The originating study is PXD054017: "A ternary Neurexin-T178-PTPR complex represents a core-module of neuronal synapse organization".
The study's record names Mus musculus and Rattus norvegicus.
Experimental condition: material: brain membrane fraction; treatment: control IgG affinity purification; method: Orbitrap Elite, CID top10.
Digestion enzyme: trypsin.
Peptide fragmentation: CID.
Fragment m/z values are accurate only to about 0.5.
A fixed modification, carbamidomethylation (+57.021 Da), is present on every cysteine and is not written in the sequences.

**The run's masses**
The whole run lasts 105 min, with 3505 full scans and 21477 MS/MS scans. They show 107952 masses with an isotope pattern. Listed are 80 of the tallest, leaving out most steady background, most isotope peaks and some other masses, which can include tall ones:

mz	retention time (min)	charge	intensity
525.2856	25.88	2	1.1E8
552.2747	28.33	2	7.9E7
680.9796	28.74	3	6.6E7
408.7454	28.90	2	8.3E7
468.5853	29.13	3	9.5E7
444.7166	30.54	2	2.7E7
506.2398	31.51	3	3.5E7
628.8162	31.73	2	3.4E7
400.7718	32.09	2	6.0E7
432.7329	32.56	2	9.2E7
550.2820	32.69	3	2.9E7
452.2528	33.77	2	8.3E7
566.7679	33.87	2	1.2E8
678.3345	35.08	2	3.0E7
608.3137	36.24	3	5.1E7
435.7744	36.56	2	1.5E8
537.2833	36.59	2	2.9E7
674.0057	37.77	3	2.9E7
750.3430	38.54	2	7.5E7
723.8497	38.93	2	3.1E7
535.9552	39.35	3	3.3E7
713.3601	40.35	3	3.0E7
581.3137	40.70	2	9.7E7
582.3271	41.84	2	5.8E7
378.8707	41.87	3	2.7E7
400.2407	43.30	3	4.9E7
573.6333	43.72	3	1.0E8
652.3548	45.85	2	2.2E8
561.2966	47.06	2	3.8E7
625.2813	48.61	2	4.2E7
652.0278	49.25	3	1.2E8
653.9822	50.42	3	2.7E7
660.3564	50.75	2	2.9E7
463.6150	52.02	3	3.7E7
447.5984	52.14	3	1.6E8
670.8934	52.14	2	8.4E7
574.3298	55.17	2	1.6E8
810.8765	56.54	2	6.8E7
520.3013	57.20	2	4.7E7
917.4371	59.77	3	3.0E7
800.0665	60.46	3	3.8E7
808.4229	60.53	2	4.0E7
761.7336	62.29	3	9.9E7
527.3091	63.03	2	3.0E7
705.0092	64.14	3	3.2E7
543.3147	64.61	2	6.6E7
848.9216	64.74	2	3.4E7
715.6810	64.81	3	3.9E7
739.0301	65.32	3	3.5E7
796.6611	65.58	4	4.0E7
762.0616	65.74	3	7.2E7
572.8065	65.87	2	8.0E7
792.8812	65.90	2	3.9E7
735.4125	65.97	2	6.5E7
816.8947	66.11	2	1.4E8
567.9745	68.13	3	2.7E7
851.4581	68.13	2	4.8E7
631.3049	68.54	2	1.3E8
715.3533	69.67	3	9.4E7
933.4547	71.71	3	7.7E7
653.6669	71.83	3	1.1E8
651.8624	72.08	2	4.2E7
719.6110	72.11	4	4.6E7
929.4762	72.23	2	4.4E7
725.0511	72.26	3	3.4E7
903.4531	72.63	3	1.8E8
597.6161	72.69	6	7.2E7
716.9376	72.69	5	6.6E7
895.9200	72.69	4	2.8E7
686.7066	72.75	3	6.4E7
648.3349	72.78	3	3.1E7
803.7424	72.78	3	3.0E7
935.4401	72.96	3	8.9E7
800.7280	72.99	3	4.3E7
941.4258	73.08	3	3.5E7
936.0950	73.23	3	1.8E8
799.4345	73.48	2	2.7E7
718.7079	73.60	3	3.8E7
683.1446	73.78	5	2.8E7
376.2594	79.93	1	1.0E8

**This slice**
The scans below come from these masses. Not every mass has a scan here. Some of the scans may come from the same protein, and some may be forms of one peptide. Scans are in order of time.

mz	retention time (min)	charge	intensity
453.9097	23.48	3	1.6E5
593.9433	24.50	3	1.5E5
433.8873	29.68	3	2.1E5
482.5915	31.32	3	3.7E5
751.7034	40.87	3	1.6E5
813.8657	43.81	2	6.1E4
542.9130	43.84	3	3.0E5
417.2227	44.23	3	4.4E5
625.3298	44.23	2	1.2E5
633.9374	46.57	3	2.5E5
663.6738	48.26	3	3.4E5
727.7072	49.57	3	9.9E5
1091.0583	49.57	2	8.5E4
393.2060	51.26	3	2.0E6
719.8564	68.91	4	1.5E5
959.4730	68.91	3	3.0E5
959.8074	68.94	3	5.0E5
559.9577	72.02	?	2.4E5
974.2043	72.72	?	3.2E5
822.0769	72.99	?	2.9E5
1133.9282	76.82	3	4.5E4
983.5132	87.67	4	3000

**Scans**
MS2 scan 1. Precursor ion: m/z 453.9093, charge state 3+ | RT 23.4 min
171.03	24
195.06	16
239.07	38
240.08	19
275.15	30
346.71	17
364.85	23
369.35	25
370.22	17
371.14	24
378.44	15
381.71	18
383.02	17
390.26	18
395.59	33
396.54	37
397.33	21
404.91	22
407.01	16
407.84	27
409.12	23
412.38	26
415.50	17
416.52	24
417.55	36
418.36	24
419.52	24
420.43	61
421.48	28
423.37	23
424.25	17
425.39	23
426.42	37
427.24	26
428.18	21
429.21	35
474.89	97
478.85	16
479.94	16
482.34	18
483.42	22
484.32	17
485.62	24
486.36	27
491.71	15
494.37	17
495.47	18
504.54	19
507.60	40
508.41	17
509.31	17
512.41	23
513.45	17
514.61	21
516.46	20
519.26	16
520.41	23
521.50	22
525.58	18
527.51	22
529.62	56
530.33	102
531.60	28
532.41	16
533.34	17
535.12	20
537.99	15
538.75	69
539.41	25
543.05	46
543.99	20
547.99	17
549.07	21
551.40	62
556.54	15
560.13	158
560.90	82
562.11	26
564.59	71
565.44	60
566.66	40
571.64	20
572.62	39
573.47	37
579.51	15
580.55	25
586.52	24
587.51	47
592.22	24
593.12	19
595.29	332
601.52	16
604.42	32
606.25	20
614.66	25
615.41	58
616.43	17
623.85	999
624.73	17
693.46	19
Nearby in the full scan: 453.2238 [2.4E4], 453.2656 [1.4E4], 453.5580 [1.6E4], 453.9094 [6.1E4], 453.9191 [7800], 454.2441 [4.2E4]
Peak labels: 275.15 y2+ +KK; 604.42 y5+ +EAE; 474.89 y8++ +SQE; 595.29 y10++ +LQ; 623.85 y11++ +G; 171.03 b2+ +IG; 412.38 b4+ +LQ
Leading candidate: IGLQSQEEAEKK (prob. 99%)
Source protein: NHS-like protein 2 (Nhsl2, B1AXH1, Mus musculus)

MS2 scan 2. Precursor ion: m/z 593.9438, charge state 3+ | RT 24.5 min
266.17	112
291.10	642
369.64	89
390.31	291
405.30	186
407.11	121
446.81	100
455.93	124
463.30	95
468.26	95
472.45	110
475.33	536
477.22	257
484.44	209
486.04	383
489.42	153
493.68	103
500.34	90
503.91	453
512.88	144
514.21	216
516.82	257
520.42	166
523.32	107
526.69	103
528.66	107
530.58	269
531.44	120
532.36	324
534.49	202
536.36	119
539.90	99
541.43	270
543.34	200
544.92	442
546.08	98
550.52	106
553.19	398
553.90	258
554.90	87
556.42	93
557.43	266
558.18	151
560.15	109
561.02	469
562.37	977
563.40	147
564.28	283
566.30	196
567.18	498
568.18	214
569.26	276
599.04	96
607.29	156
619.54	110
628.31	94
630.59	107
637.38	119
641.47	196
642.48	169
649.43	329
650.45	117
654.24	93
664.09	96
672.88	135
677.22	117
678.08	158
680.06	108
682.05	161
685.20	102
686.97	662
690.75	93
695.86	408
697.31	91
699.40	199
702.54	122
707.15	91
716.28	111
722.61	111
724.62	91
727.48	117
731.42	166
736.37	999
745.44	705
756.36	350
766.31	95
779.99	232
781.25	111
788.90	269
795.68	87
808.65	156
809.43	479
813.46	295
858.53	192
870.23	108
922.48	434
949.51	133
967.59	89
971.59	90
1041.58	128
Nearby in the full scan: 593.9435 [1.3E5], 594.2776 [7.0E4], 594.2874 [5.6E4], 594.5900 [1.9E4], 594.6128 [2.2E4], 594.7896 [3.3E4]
Peak labels: 291.10 y3+ +SGK; 390.31 y4+ +V; 489.42 y5+ +V; 649.43 y6+ +C; 809.43 y7+ +C; 967.59 y9+ +GT; 484.44 y9++; 512.88 y10++ +G; 541.43 y11++ +G; 699.40 b7+; 813.46 b9+ +GG; 971.59 b11+ +GT; 486.04 b11++; 566.30 b12++ +C; 695.86 b14++ +CV; 745.44 b15++ +V; 788.90 b16++ +S; 686.97 b14-H2O++; 736.37 b15-H2O++; 650.45 y6+ M+1
Leading candidate: LRDEAGGGGGTCCVVSGK (prob. 99%)
Source protein: Membrane-associated guanylate kinase, WW and PDZ domain-containing protein 3 (Magi3, Q9EQJ9, Mus musculus)

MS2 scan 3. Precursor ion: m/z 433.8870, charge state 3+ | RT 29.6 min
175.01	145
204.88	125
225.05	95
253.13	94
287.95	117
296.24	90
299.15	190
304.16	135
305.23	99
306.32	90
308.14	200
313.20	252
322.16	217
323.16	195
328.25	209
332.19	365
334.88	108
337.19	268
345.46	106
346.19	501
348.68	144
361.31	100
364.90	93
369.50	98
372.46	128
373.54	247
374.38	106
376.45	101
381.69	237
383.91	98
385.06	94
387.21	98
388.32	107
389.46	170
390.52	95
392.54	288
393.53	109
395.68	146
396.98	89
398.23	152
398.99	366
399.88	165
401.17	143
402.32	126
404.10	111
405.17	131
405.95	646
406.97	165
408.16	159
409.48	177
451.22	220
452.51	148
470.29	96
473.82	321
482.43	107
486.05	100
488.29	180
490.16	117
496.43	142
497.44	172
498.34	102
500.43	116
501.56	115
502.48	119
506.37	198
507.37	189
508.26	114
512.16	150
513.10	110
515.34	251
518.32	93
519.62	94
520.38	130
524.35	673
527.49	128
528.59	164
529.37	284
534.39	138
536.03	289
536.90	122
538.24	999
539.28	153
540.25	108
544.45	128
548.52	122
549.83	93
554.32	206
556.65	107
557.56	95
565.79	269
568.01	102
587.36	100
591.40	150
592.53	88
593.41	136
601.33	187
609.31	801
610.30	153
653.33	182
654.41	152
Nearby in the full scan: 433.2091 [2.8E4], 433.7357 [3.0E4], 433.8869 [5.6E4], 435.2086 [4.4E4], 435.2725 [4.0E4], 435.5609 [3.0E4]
Peak labels: 175.01 y1+ +R; 451.22 y3+ +YL; 538.24 y4+ +S; 609.31 y5+ +A; 473.82 y8++ +LSH; 524.35 y9++ +T; 253.13 b2+ +[Formyl]-SH; 346.19 b6++; 539.28 y4+ M+1; 610.30 y5+ M+1
Leading candidate: [Formyl]-SHTLSHASYLR (prob. 55%); else S[Formyl]HTLSHASYLR (prob. 30%)
Source protein: Ankyrin-2 (Ank2, Q8C8R3, Mus musculus)

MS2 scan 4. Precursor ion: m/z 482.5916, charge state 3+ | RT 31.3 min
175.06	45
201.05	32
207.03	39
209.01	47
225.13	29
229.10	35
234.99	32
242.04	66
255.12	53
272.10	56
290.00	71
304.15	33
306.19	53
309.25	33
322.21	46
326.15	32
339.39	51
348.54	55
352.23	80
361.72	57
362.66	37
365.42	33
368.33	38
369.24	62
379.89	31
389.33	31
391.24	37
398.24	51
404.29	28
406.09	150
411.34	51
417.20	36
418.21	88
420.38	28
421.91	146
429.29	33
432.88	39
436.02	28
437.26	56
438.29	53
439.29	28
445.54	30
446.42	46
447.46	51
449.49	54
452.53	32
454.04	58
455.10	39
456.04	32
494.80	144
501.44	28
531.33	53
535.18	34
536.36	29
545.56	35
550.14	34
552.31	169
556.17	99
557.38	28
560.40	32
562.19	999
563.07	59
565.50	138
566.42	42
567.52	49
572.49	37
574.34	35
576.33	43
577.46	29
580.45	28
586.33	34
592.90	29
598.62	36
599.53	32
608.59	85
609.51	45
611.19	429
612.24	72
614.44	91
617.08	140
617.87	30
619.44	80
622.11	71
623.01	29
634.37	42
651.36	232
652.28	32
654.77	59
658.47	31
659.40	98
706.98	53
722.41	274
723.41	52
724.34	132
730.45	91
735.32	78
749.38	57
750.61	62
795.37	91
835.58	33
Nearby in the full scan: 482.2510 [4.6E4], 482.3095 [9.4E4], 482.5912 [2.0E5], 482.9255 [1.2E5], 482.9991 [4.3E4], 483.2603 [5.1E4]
Peak labels: 552.31 y4+; 651.36 y5+ +V; 722.41 y6+ +A; 835.58 y7+ +I; 418.21 y7++; 209.01 b2+ +HA; 322.21 b3+ +I; 611.19 b5+ +CE; 724.34 b6+ +I; 795.37 b7+ +A; 612.24 b5+ M+1; 652.28 y5+ M+1; 723.41 y6+ M+1
Leading candidate: HAICEIAVNYKK (prob. 99%)
Source protein: Spectrin beta chain (Sptb, Q3UGX2, Mus musculus)

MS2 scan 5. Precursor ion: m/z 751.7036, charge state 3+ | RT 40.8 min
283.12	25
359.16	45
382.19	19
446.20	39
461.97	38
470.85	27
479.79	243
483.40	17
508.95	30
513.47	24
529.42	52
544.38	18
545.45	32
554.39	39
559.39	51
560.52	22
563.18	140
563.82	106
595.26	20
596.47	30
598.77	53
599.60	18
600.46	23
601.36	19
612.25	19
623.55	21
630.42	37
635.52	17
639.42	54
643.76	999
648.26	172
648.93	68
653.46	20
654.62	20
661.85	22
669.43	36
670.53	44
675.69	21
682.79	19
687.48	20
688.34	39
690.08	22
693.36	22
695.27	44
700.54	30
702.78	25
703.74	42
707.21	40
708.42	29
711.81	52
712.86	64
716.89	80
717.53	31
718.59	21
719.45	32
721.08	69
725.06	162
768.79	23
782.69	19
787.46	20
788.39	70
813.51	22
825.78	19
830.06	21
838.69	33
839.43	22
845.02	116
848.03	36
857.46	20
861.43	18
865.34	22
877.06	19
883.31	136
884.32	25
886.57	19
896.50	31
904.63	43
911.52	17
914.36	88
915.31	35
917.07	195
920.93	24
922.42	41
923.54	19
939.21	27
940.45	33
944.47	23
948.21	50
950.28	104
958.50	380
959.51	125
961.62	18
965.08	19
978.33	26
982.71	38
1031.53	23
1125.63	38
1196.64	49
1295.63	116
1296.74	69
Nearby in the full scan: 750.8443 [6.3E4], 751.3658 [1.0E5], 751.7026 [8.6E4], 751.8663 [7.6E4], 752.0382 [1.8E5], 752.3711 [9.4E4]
Peak labels: 446.20 y4+; 559.39 y5+ +L; 630.42 y6+ +A; 717.53 y7+ +S; 958.50 y10+ +PGS; 479.79 y10++; 670.53 y14++; 721.08 y15++ +T; 813.51 b9+; 914.36 b10+ +T; 1196.64 b13+ +PGQ; 1295.63 b14+ +V; 648.26 b14++; 725.06 b16++ +PG; 940.45 y10-H2O+; 560.52 y5+ M+1; 915.31 b10+ M+1; 959.51 y10+ M+1; 1296.74 b14+ M+1
Leading candidate: VAPGPSSGCTPGQVPGSSALSSPR (prob. 99%)
Source protein: Neuron navigator 1 (Nav1, Q8CH77, Mus musculus)

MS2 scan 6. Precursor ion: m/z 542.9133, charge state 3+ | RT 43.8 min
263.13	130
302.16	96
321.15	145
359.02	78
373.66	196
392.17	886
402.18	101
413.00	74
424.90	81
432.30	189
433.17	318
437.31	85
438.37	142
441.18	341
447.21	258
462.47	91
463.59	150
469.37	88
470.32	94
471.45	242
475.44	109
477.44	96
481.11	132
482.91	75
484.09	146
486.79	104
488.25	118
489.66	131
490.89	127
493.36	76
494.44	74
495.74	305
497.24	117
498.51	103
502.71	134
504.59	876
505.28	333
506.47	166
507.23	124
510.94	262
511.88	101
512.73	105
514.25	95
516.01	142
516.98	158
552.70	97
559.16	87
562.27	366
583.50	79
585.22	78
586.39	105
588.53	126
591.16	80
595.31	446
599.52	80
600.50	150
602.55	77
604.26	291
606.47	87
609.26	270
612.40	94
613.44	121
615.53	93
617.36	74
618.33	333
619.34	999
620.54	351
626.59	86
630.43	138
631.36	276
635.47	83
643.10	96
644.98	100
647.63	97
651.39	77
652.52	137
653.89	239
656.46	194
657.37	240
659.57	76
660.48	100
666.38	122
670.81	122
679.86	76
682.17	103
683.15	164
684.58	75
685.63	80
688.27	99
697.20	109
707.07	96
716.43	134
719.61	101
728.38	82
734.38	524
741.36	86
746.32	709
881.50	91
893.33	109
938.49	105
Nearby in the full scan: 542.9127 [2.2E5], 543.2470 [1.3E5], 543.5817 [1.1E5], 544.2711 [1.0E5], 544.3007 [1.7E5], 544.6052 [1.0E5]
Peak labels: 321.15 y3+ +SSK; 392.17 y4+ +A; 505.28 y5+ +I; 562.27 y6+ +G; 619.34 y7+ +G; 734.38 y8+ +D; 881.50 y9+ +F; 441.18 y9++; 679.86 y13++; 746.32 b6+; 373.66 b6++; 893.33 b7+ +F; 447.21 b7++; 504.59 b8++ +D; 618.33 b11++ +GGI; 653.89 b12++ +A; 488.25 y5-NH3+; 495.74 b8-H2O++; 620.54 y7+ M+1
Leading candidate: MHQSFDFDGGIASSK (prob. 99%)
Source protein: Prickle-like protein 2 (Prickle2, Q80Y24, Mus musculus)

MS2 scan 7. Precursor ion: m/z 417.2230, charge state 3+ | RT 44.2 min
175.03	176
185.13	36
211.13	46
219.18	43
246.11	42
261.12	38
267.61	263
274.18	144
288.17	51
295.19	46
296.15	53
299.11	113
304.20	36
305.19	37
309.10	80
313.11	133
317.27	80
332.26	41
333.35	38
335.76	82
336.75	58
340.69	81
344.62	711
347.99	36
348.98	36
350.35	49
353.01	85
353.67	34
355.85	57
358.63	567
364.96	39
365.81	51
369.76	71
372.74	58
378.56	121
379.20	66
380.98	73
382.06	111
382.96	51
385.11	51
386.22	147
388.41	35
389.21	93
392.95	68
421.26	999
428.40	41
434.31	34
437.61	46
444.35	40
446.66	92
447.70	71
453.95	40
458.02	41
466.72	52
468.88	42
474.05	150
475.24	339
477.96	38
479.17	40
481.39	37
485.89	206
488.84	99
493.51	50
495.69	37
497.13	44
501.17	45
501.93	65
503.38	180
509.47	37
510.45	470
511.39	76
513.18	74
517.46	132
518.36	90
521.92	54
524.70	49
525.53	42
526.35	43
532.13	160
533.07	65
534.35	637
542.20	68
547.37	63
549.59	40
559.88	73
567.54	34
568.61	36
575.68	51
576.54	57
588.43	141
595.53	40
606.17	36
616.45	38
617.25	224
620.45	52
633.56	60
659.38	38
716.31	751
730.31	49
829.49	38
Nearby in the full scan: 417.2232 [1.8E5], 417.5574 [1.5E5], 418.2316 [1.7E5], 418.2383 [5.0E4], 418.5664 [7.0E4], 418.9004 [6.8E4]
Peak labels: 175.03 y1+ +R; 274.18 y2+ +V; 421.26 y3+ +F; 534.35 y4+ +I; 267.61 y4++; 617.25 b5+; 716.31 b6+ +V; 358.63 b6++; 829.49 b7+ +I; 488.84 b8++ +F
Leading candidate: VHYGCVIFVR (prob. 85%)

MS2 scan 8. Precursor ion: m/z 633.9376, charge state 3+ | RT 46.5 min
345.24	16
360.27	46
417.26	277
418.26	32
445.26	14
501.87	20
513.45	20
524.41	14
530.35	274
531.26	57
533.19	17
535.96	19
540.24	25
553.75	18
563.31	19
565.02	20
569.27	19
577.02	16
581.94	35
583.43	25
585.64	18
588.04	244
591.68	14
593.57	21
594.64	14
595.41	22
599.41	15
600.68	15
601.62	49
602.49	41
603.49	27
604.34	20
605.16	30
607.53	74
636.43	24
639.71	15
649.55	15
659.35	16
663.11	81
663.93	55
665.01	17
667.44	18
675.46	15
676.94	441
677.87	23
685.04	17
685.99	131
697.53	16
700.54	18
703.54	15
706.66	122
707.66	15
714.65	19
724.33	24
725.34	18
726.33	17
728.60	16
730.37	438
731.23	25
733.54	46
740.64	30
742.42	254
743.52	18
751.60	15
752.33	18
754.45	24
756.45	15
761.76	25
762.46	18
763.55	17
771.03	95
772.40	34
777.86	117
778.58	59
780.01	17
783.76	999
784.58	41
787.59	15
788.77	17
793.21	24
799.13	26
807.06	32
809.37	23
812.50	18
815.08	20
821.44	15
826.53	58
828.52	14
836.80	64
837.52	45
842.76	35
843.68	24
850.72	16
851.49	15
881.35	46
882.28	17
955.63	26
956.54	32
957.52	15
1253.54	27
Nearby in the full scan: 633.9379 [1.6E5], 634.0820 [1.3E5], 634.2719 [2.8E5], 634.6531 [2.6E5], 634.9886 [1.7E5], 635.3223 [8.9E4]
Peak labels: 360.27 y3+ +GQR; 417.26 y4+ +G; 530.35 y5+ +L; 730.37 y7+ +TV; 605.16 b4+; 881.35 b6+ +FE; 636.43 b9++ +CET; 685.99 b10++ +V; 742.42 b11++ +L; 771.03 b12++ +G; 676.94 b10-H2O++; 724.33 a5+; 418.26 y4+ M+1; 531.26 y5+ M+1; 731.23 y7+ M+1; 882.28 b6+ M+1
Leading candidate: HFCCFECETVLGGQR (prob. 99%)
Source protein: Prickle-like protein 2 (Prickle2, Q80Y24, Mus musculus)

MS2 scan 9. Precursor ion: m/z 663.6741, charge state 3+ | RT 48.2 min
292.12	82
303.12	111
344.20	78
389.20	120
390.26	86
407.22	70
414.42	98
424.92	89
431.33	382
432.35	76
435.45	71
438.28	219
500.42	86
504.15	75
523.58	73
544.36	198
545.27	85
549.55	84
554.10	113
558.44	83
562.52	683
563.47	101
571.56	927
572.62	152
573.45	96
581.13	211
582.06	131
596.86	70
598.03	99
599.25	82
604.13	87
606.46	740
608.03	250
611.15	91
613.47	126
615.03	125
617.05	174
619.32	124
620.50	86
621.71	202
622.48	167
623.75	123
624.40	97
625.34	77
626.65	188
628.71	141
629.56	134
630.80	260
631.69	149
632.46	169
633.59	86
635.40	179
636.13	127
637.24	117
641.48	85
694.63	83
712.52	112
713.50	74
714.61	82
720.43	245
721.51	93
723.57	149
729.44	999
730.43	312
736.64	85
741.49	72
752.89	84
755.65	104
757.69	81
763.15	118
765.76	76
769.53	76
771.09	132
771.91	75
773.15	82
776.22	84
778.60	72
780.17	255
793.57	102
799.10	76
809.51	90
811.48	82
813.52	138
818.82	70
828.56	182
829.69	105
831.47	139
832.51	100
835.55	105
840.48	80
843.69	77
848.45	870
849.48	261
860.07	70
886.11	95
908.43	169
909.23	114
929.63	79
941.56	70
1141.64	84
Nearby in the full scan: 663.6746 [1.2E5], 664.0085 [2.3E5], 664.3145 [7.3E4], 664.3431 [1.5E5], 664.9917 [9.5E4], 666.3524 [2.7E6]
Peak labels: 431.33 y3+ +QQR; 544.36 y4+ +I; 729.44 y6+ +AN; 828.56 y7+ +V; 929.63 y8+ +T; 1141.64 y10+ +PD; 571.56 y10++; 635.40 y11++ +Q; 720.43 b6+; 848.45 b7+ +Q; 424.92 b7++; 723.57 b13++; 780.17 b14++ +I; 811.48 y7-NH3+; 562.52 y10-H2O++; 831.47 b7-NH3+; 432.35 y3+ M+1; 545.27 y4+ M+1; 721.51 b6+ M+1; 730.43 y6+ M+1; 829.69 y7+ M+1; 849.48 b7+ M+1
Leading candidate: TDKLDFQPDTVANIQQR (prob. 99%)
Source protein: UPF0606 protein KIAA1549 (Kiaa1549, Q68FD9, Mus musculus)

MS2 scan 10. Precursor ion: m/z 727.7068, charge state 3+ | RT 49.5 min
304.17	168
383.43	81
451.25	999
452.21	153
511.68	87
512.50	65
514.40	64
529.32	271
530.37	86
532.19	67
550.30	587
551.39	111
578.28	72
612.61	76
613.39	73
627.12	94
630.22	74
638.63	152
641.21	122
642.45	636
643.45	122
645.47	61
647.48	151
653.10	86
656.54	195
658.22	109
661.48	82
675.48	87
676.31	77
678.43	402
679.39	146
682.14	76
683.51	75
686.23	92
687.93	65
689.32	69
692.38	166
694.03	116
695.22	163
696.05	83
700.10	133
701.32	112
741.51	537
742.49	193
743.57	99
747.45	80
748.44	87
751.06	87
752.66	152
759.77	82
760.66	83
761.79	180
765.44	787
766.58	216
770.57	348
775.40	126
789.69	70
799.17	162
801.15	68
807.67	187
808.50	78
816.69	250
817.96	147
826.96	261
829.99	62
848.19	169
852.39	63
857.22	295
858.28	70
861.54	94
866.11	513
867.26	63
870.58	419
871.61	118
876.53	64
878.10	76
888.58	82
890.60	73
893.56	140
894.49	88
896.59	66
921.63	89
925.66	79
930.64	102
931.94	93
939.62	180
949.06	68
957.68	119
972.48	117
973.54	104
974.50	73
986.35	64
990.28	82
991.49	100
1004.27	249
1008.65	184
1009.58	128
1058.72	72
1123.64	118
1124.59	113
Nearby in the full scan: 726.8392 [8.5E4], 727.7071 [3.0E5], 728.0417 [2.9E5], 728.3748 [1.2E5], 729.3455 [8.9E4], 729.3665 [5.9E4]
Peak labels: 304.17 y2+ +ER; 451.25 y3+ +F; 550.30 y4+ +V; 678.43 y5+ +Q; 765.44 y6+ +S; 893.56 y7+ +Q; 1008.65 y8+ +D; 656.54 y11++ +STD; 770.57 y13++ +VE; 826.96 y14++ +I; 529.32 b5+; 642.45 b6+ +I; 741.51 b7+ +V; 870.58 b8+ +E; 957.68 b9+ +S; 1058.72 b10+ +T; 752.66 b14++; 816.69 b15++ +Q; 866.11 b16++ +V; 1004.27 b18++ +FE; 747.45 y6-H2O+; 991.49 y8-NH3+; 939.62 b17++ or b9-H2O+; 452.21 y3+ M+1; 530.37 b5+ M+1; 551.39 y4+ M+1; 643.45 b6+ M+1; 679.39 y5+ M+1; 742.49 b7+ M+1; 766.58 y6+ M+1; 871.61 b8+ M+1; 894.49 y7+ M+1; 1009.58 y8+ M+1
Leading candidate: KTSLVIVESTDDQSQVFER (prob. 99%)
Source protein: Ankyrin-2 (Ank2, Q8C8R3, Mus musculus)

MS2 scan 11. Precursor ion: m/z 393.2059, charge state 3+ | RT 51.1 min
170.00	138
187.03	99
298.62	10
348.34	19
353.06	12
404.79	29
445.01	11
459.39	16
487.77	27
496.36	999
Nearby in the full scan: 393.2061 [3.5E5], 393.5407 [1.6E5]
Peak labels: 170.00 y2++ +YR; 496.36 y9++
Leading candidate: WTAPEAIAYR (prob. 60%)
Source protein: Ephrin type-A receptor 4 (Epha4, Q03137, Mus musculus) (or a close relative), if the peptide is right

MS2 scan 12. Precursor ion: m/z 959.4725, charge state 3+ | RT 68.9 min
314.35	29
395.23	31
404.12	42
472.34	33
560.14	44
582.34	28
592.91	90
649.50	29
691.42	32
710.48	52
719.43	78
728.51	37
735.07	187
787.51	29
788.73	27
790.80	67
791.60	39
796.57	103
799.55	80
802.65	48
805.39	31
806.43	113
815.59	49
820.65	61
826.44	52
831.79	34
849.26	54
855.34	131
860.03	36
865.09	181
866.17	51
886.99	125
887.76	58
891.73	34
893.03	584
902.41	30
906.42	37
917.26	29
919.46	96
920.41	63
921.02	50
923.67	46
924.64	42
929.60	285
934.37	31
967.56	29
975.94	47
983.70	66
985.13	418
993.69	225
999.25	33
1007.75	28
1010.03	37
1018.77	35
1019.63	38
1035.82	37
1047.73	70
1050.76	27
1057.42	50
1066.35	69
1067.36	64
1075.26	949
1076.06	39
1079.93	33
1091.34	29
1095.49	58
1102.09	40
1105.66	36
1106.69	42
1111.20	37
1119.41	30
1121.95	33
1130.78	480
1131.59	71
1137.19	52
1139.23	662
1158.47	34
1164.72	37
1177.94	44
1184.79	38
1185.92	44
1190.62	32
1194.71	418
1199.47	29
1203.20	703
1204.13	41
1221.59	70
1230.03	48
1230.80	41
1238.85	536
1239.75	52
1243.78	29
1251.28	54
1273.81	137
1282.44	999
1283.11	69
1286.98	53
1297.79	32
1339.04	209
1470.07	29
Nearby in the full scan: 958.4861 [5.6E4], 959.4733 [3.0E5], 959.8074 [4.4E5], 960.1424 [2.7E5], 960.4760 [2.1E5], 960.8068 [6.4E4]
Peak labels: 395.23 y3+ +GYR; 719.43 y6+ +NPL; 806.43 y7+ +S; 919.46 y8+ +L; 592.91 y10++ +HQ; 1297.79 y11+ +L; 735.07 y13++ +GN; 799.55 y14++ +E; 865.09 y15++ +M; 929.60 y16++ +E; 993.69 y17++ +Q; 1075.26 y18++ +Y; 1139.23 y19++ +Q; 1203.20 y20++ +Q; 1238.85 y21++ +A; 1282.44 y22++ +S; 855.34 y22+++; 1339.04 y23++ +L; 893.03 y23+++; 314.35 b3+ +SLL; 472.34 b5+ +SA; 728.51 b7+ +QQ; 1019.63 b9+ +YQ; 796.57 y20-H2O+++; 886.99 y23-H2O+++; 582.34 b6-H2O+; 920.41 y8+ M+1
Leading candidate: SLLSAQQYQEMEGNLHQLSNPLGYR (prob. 99%)
Source protein: Prickle-like protein 2 (Prickle2, Q80Y24, Mus musculus)

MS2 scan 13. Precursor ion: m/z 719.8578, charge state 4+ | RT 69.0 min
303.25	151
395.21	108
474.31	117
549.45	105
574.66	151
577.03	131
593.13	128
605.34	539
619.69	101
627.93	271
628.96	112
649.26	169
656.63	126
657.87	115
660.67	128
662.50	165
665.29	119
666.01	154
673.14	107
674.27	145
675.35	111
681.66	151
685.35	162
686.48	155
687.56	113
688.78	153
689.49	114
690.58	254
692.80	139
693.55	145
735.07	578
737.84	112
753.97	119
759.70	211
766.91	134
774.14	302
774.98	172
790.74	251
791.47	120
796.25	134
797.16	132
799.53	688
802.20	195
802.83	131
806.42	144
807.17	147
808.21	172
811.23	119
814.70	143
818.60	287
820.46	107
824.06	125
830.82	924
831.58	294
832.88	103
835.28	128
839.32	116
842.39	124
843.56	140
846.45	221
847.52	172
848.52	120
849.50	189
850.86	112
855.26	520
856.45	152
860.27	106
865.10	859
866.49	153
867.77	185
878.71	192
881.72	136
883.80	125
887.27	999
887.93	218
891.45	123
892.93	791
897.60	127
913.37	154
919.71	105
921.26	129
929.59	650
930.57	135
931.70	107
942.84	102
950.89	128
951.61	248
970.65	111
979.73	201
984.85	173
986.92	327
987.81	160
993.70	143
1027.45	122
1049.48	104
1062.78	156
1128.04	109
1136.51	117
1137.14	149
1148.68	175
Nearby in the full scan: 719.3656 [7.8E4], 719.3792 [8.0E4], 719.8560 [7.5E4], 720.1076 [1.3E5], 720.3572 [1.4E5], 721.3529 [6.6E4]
Same neutral mass as scan 12, in a different charge state and at about the same time. Recurring here: scan 12's y7+, y13++, y14++, y15++, y16++, y17++, y22+++ and y23+++.
Peak labels: 395.21 y3+ +GYR; 605.34 y5+ +PL; 806.42 y7+ +SN; 735.07 y13++; 799.53 y14++ +E; 865.10 y15++ +M; 929.59 y16++ +E; 993.70 y17++ +Q; 855.26 y22+++; 892.93 y23+++ +L; 891.45 b8+; 1148.68 b10+ +QE; 979.73 b17++; 1136.51 b20++ +LSN
Leading candidate: SLLSAQQYQEMEGNLHQLSNPLGYR (prob. 98%)
Source protein: Prickle-like protein 2 (Prickle2, Q80Y24, Mus musculus)

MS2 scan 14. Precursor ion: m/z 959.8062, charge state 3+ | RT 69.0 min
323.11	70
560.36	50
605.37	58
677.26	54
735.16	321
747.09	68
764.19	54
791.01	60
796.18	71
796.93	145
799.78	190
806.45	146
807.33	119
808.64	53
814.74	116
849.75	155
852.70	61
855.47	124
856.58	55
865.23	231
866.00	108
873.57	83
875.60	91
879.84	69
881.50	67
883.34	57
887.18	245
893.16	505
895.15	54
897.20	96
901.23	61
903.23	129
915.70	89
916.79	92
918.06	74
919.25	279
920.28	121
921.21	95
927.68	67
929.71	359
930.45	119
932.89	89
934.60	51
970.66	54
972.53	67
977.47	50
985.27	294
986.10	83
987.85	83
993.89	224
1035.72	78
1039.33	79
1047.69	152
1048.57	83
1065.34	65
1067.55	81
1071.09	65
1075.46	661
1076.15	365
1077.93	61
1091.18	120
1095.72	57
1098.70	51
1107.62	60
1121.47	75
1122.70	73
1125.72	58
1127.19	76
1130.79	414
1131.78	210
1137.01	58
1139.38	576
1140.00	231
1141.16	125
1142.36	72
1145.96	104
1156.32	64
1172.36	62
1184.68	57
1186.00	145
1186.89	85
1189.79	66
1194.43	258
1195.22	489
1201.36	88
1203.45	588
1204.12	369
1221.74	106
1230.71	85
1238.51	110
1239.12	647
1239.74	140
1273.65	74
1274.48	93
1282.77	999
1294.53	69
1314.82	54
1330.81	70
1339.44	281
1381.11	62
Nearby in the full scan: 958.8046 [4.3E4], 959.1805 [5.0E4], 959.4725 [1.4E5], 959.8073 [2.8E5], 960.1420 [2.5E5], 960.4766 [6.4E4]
Compared with scan 13, the neutral mass is about 0.99 Da heavier. The peaks in common include scan 13's b20++, y5+, y7+, y13++, y14++, y16++, y17++ and y23+++.
Peak labels: 605.37 y5+; 806.45 y7+ +SN; 1047.69 y9+ +QL; 1184.68 y10+ +H; 735.16 y13++ +GN[Deamidated]L; 799.78 y14++ +E; 929.71 y16++ +EM; 993.89 y17++ +Q; 1075.46 y18++ +Y; 1139.38 y19++ +Q; 1203.45 y20++ +Q; 1239.12 y21++ +A; 1282.77 y22++ +S; 1339.44 y23++ +L; 893.16 y23+++; 1137.01 b20++; 1186.00 b21++ +P; 873.57 b8-H2O+; 1048.57 y9+ M+1
Leading candidate: SLLSAQQYQEMEGN[Deamidated]LHQLSNPLGYR (prob. 55%); else SLLSAQQYQEMEGNLHQLSN[Deamidated]PLGYR (prob. 15%); else SLLSAQQYQEMEGNLHQ[Deamidated]LSNPLGYR (prob. 10%); else SLLSAQQYQ[Deamidated]EMEGNLHQLSNPLGYR (prob. 5%)
Source protein: Prickle-like protein 2 (Prickle2, Q80Y24, Mus musculus)

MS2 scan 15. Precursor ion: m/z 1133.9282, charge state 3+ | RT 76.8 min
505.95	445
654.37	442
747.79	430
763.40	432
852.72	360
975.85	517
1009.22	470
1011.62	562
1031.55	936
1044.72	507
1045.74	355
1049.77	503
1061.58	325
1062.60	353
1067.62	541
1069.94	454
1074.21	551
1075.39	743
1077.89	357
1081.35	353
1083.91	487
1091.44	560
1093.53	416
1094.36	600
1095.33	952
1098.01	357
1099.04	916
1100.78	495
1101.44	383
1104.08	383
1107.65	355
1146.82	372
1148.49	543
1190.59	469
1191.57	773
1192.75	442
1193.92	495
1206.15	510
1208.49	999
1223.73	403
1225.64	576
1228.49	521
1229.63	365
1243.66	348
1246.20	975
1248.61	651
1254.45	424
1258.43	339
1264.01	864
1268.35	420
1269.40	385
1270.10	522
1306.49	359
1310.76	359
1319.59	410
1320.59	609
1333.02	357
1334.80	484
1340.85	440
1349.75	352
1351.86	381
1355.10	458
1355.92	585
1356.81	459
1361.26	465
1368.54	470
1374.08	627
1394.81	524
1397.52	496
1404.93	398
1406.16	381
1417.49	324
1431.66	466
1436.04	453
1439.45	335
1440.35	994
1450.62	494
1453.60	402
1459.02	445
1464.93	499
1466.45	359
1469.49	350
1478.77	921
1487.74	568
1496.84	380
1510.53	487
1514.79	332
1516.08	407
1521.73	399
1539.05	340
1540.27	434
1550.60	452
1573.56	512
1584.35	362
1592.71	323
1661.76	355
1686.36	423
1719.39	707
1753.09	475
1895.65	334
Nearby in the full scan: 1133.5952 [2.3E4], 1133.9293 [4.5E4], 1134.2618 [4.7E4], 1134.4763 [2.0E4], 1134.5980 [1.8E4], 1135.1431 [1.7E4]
Peak labels: 763.40 y7+; 1191.57 y11+; 1094.36 b11+; 1320.59 b13+ +LL; 1550.60 b15+ +DD; 975.85 b19++; 1192.75 y11+ M+1
Leading candidate: ETGIGDVPLVILLDDLSEAGSISELVNGALTCK as its M+1 isotope (prob. 60%)
Source protein: Neuron navigator 1 (Nav1, Q8CH77, Mus musculus), if the peptide is right

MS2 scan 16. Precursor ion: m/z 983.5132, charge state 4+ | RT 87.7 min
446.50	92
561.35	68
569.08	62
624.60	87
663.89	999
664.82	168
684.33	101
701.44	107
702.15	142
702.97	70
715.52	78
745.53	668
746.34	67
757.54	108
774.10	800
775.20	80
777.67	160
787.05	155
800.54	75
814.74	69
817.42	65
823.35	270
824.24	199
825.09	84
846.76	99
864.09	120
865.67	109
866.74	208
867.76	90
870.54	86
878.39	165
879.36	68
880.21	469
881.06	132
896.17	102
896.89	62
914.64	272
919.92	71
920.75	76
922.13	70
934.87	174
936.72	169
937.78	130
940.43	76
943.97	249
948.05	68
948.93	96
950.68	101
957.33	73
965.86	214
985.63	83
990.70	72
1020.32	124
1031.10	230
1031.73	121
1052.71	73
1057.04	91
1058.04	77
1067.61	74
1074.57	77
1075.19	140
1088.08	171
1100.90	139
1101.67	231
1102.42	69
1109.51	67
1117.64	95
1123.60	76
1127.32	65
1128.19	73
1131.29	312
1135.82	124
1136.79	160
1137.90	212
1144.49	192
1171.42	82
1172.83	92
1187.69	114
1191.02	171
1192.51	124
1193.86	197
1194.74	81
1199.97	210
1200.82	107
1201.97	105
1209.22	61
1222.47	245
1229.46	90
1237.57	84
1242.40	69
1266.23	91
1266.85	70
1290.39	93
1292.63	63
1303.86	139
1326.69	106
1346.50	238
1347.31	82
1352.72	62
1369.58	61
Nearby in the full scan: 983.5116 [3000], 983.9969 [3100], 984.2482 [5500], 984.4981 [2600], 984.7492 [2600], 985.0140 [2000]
Peak labels: no assignments
Leading candidate: unknown

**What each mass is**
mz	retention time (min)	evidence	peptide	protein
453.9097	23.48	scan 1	IGLQSQEEAEKK	Nhsl2
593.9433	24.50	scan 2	LRDEAGGGGGTCCVVSGK	Magi3
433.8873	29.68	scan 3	[Formyl]-SHTLSHASYLR (site uncertain)	Ank2
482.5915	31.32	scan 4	HAICEIAVNYKK	Sptb
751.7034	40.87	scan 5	VAPGPSSGCTPGQVPGSSALSSPR	Nav1
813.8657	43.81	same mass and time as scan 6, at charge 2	MHQSFDFDGGIASSK	Prickle2
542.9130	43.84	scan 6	MHQSFDFDGGIASSK	Prickle2
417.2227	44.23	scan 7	VHYGCVIFVR	-
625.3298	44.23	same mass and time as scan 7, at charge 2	VHYGCVIFVR	-
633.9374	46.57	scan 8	HFCCFECETVLGGQR	Prickle2
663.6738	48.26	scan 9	TDKLDFQPDTVANIQQR	Kiaa1549
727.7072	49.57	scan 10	KTSLVIVESTDDQSQVFER	Ank2
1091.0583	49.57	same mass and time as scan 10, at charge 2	KTSLVIVESTDDQSQVFER	Ank2
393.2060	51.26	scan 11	WTAPEAIAYR (uncertain)	Epha4 (or a close relative), if the peptide is right
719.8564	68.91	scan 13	SLLSAQQYQEMEGNLHQLSNPLGYR	Prickle2
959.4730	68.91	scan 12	SLLSAQQYQEMEGNLHQLSNPLGYR	Prickle2
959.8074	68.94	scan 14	SLLSAQQYQEMEGN[Deamidated]LHQLSNPLGYR (site uncertain)	Prickle2
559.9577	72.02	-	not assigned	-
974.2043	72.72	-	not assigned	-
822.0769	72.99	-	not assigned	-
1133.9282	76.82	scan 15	ETGIGDVPLVILLDDLSEAGSISELVNGALTCK as its M+1 isotope (uncertain)	Nav1, if the peptide is right
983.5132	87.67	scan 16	not assigned	-

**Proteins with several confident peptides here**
- Scans 3 and 10: 2 peptides of Ankyrin-2 (Ank2, Q8C8R3, Mus musculus). These scans cover residues 907-917 and 3784-3802 of its 3898 residues.
- Scans 6, 8, 12, 13 and 14: 3 peptides of Prickle-like protein 2 (Prickle2, Q80Y24, Mus musculus). These scans cover residues 219-233, 608-632 and 640-654 of its 845 residues.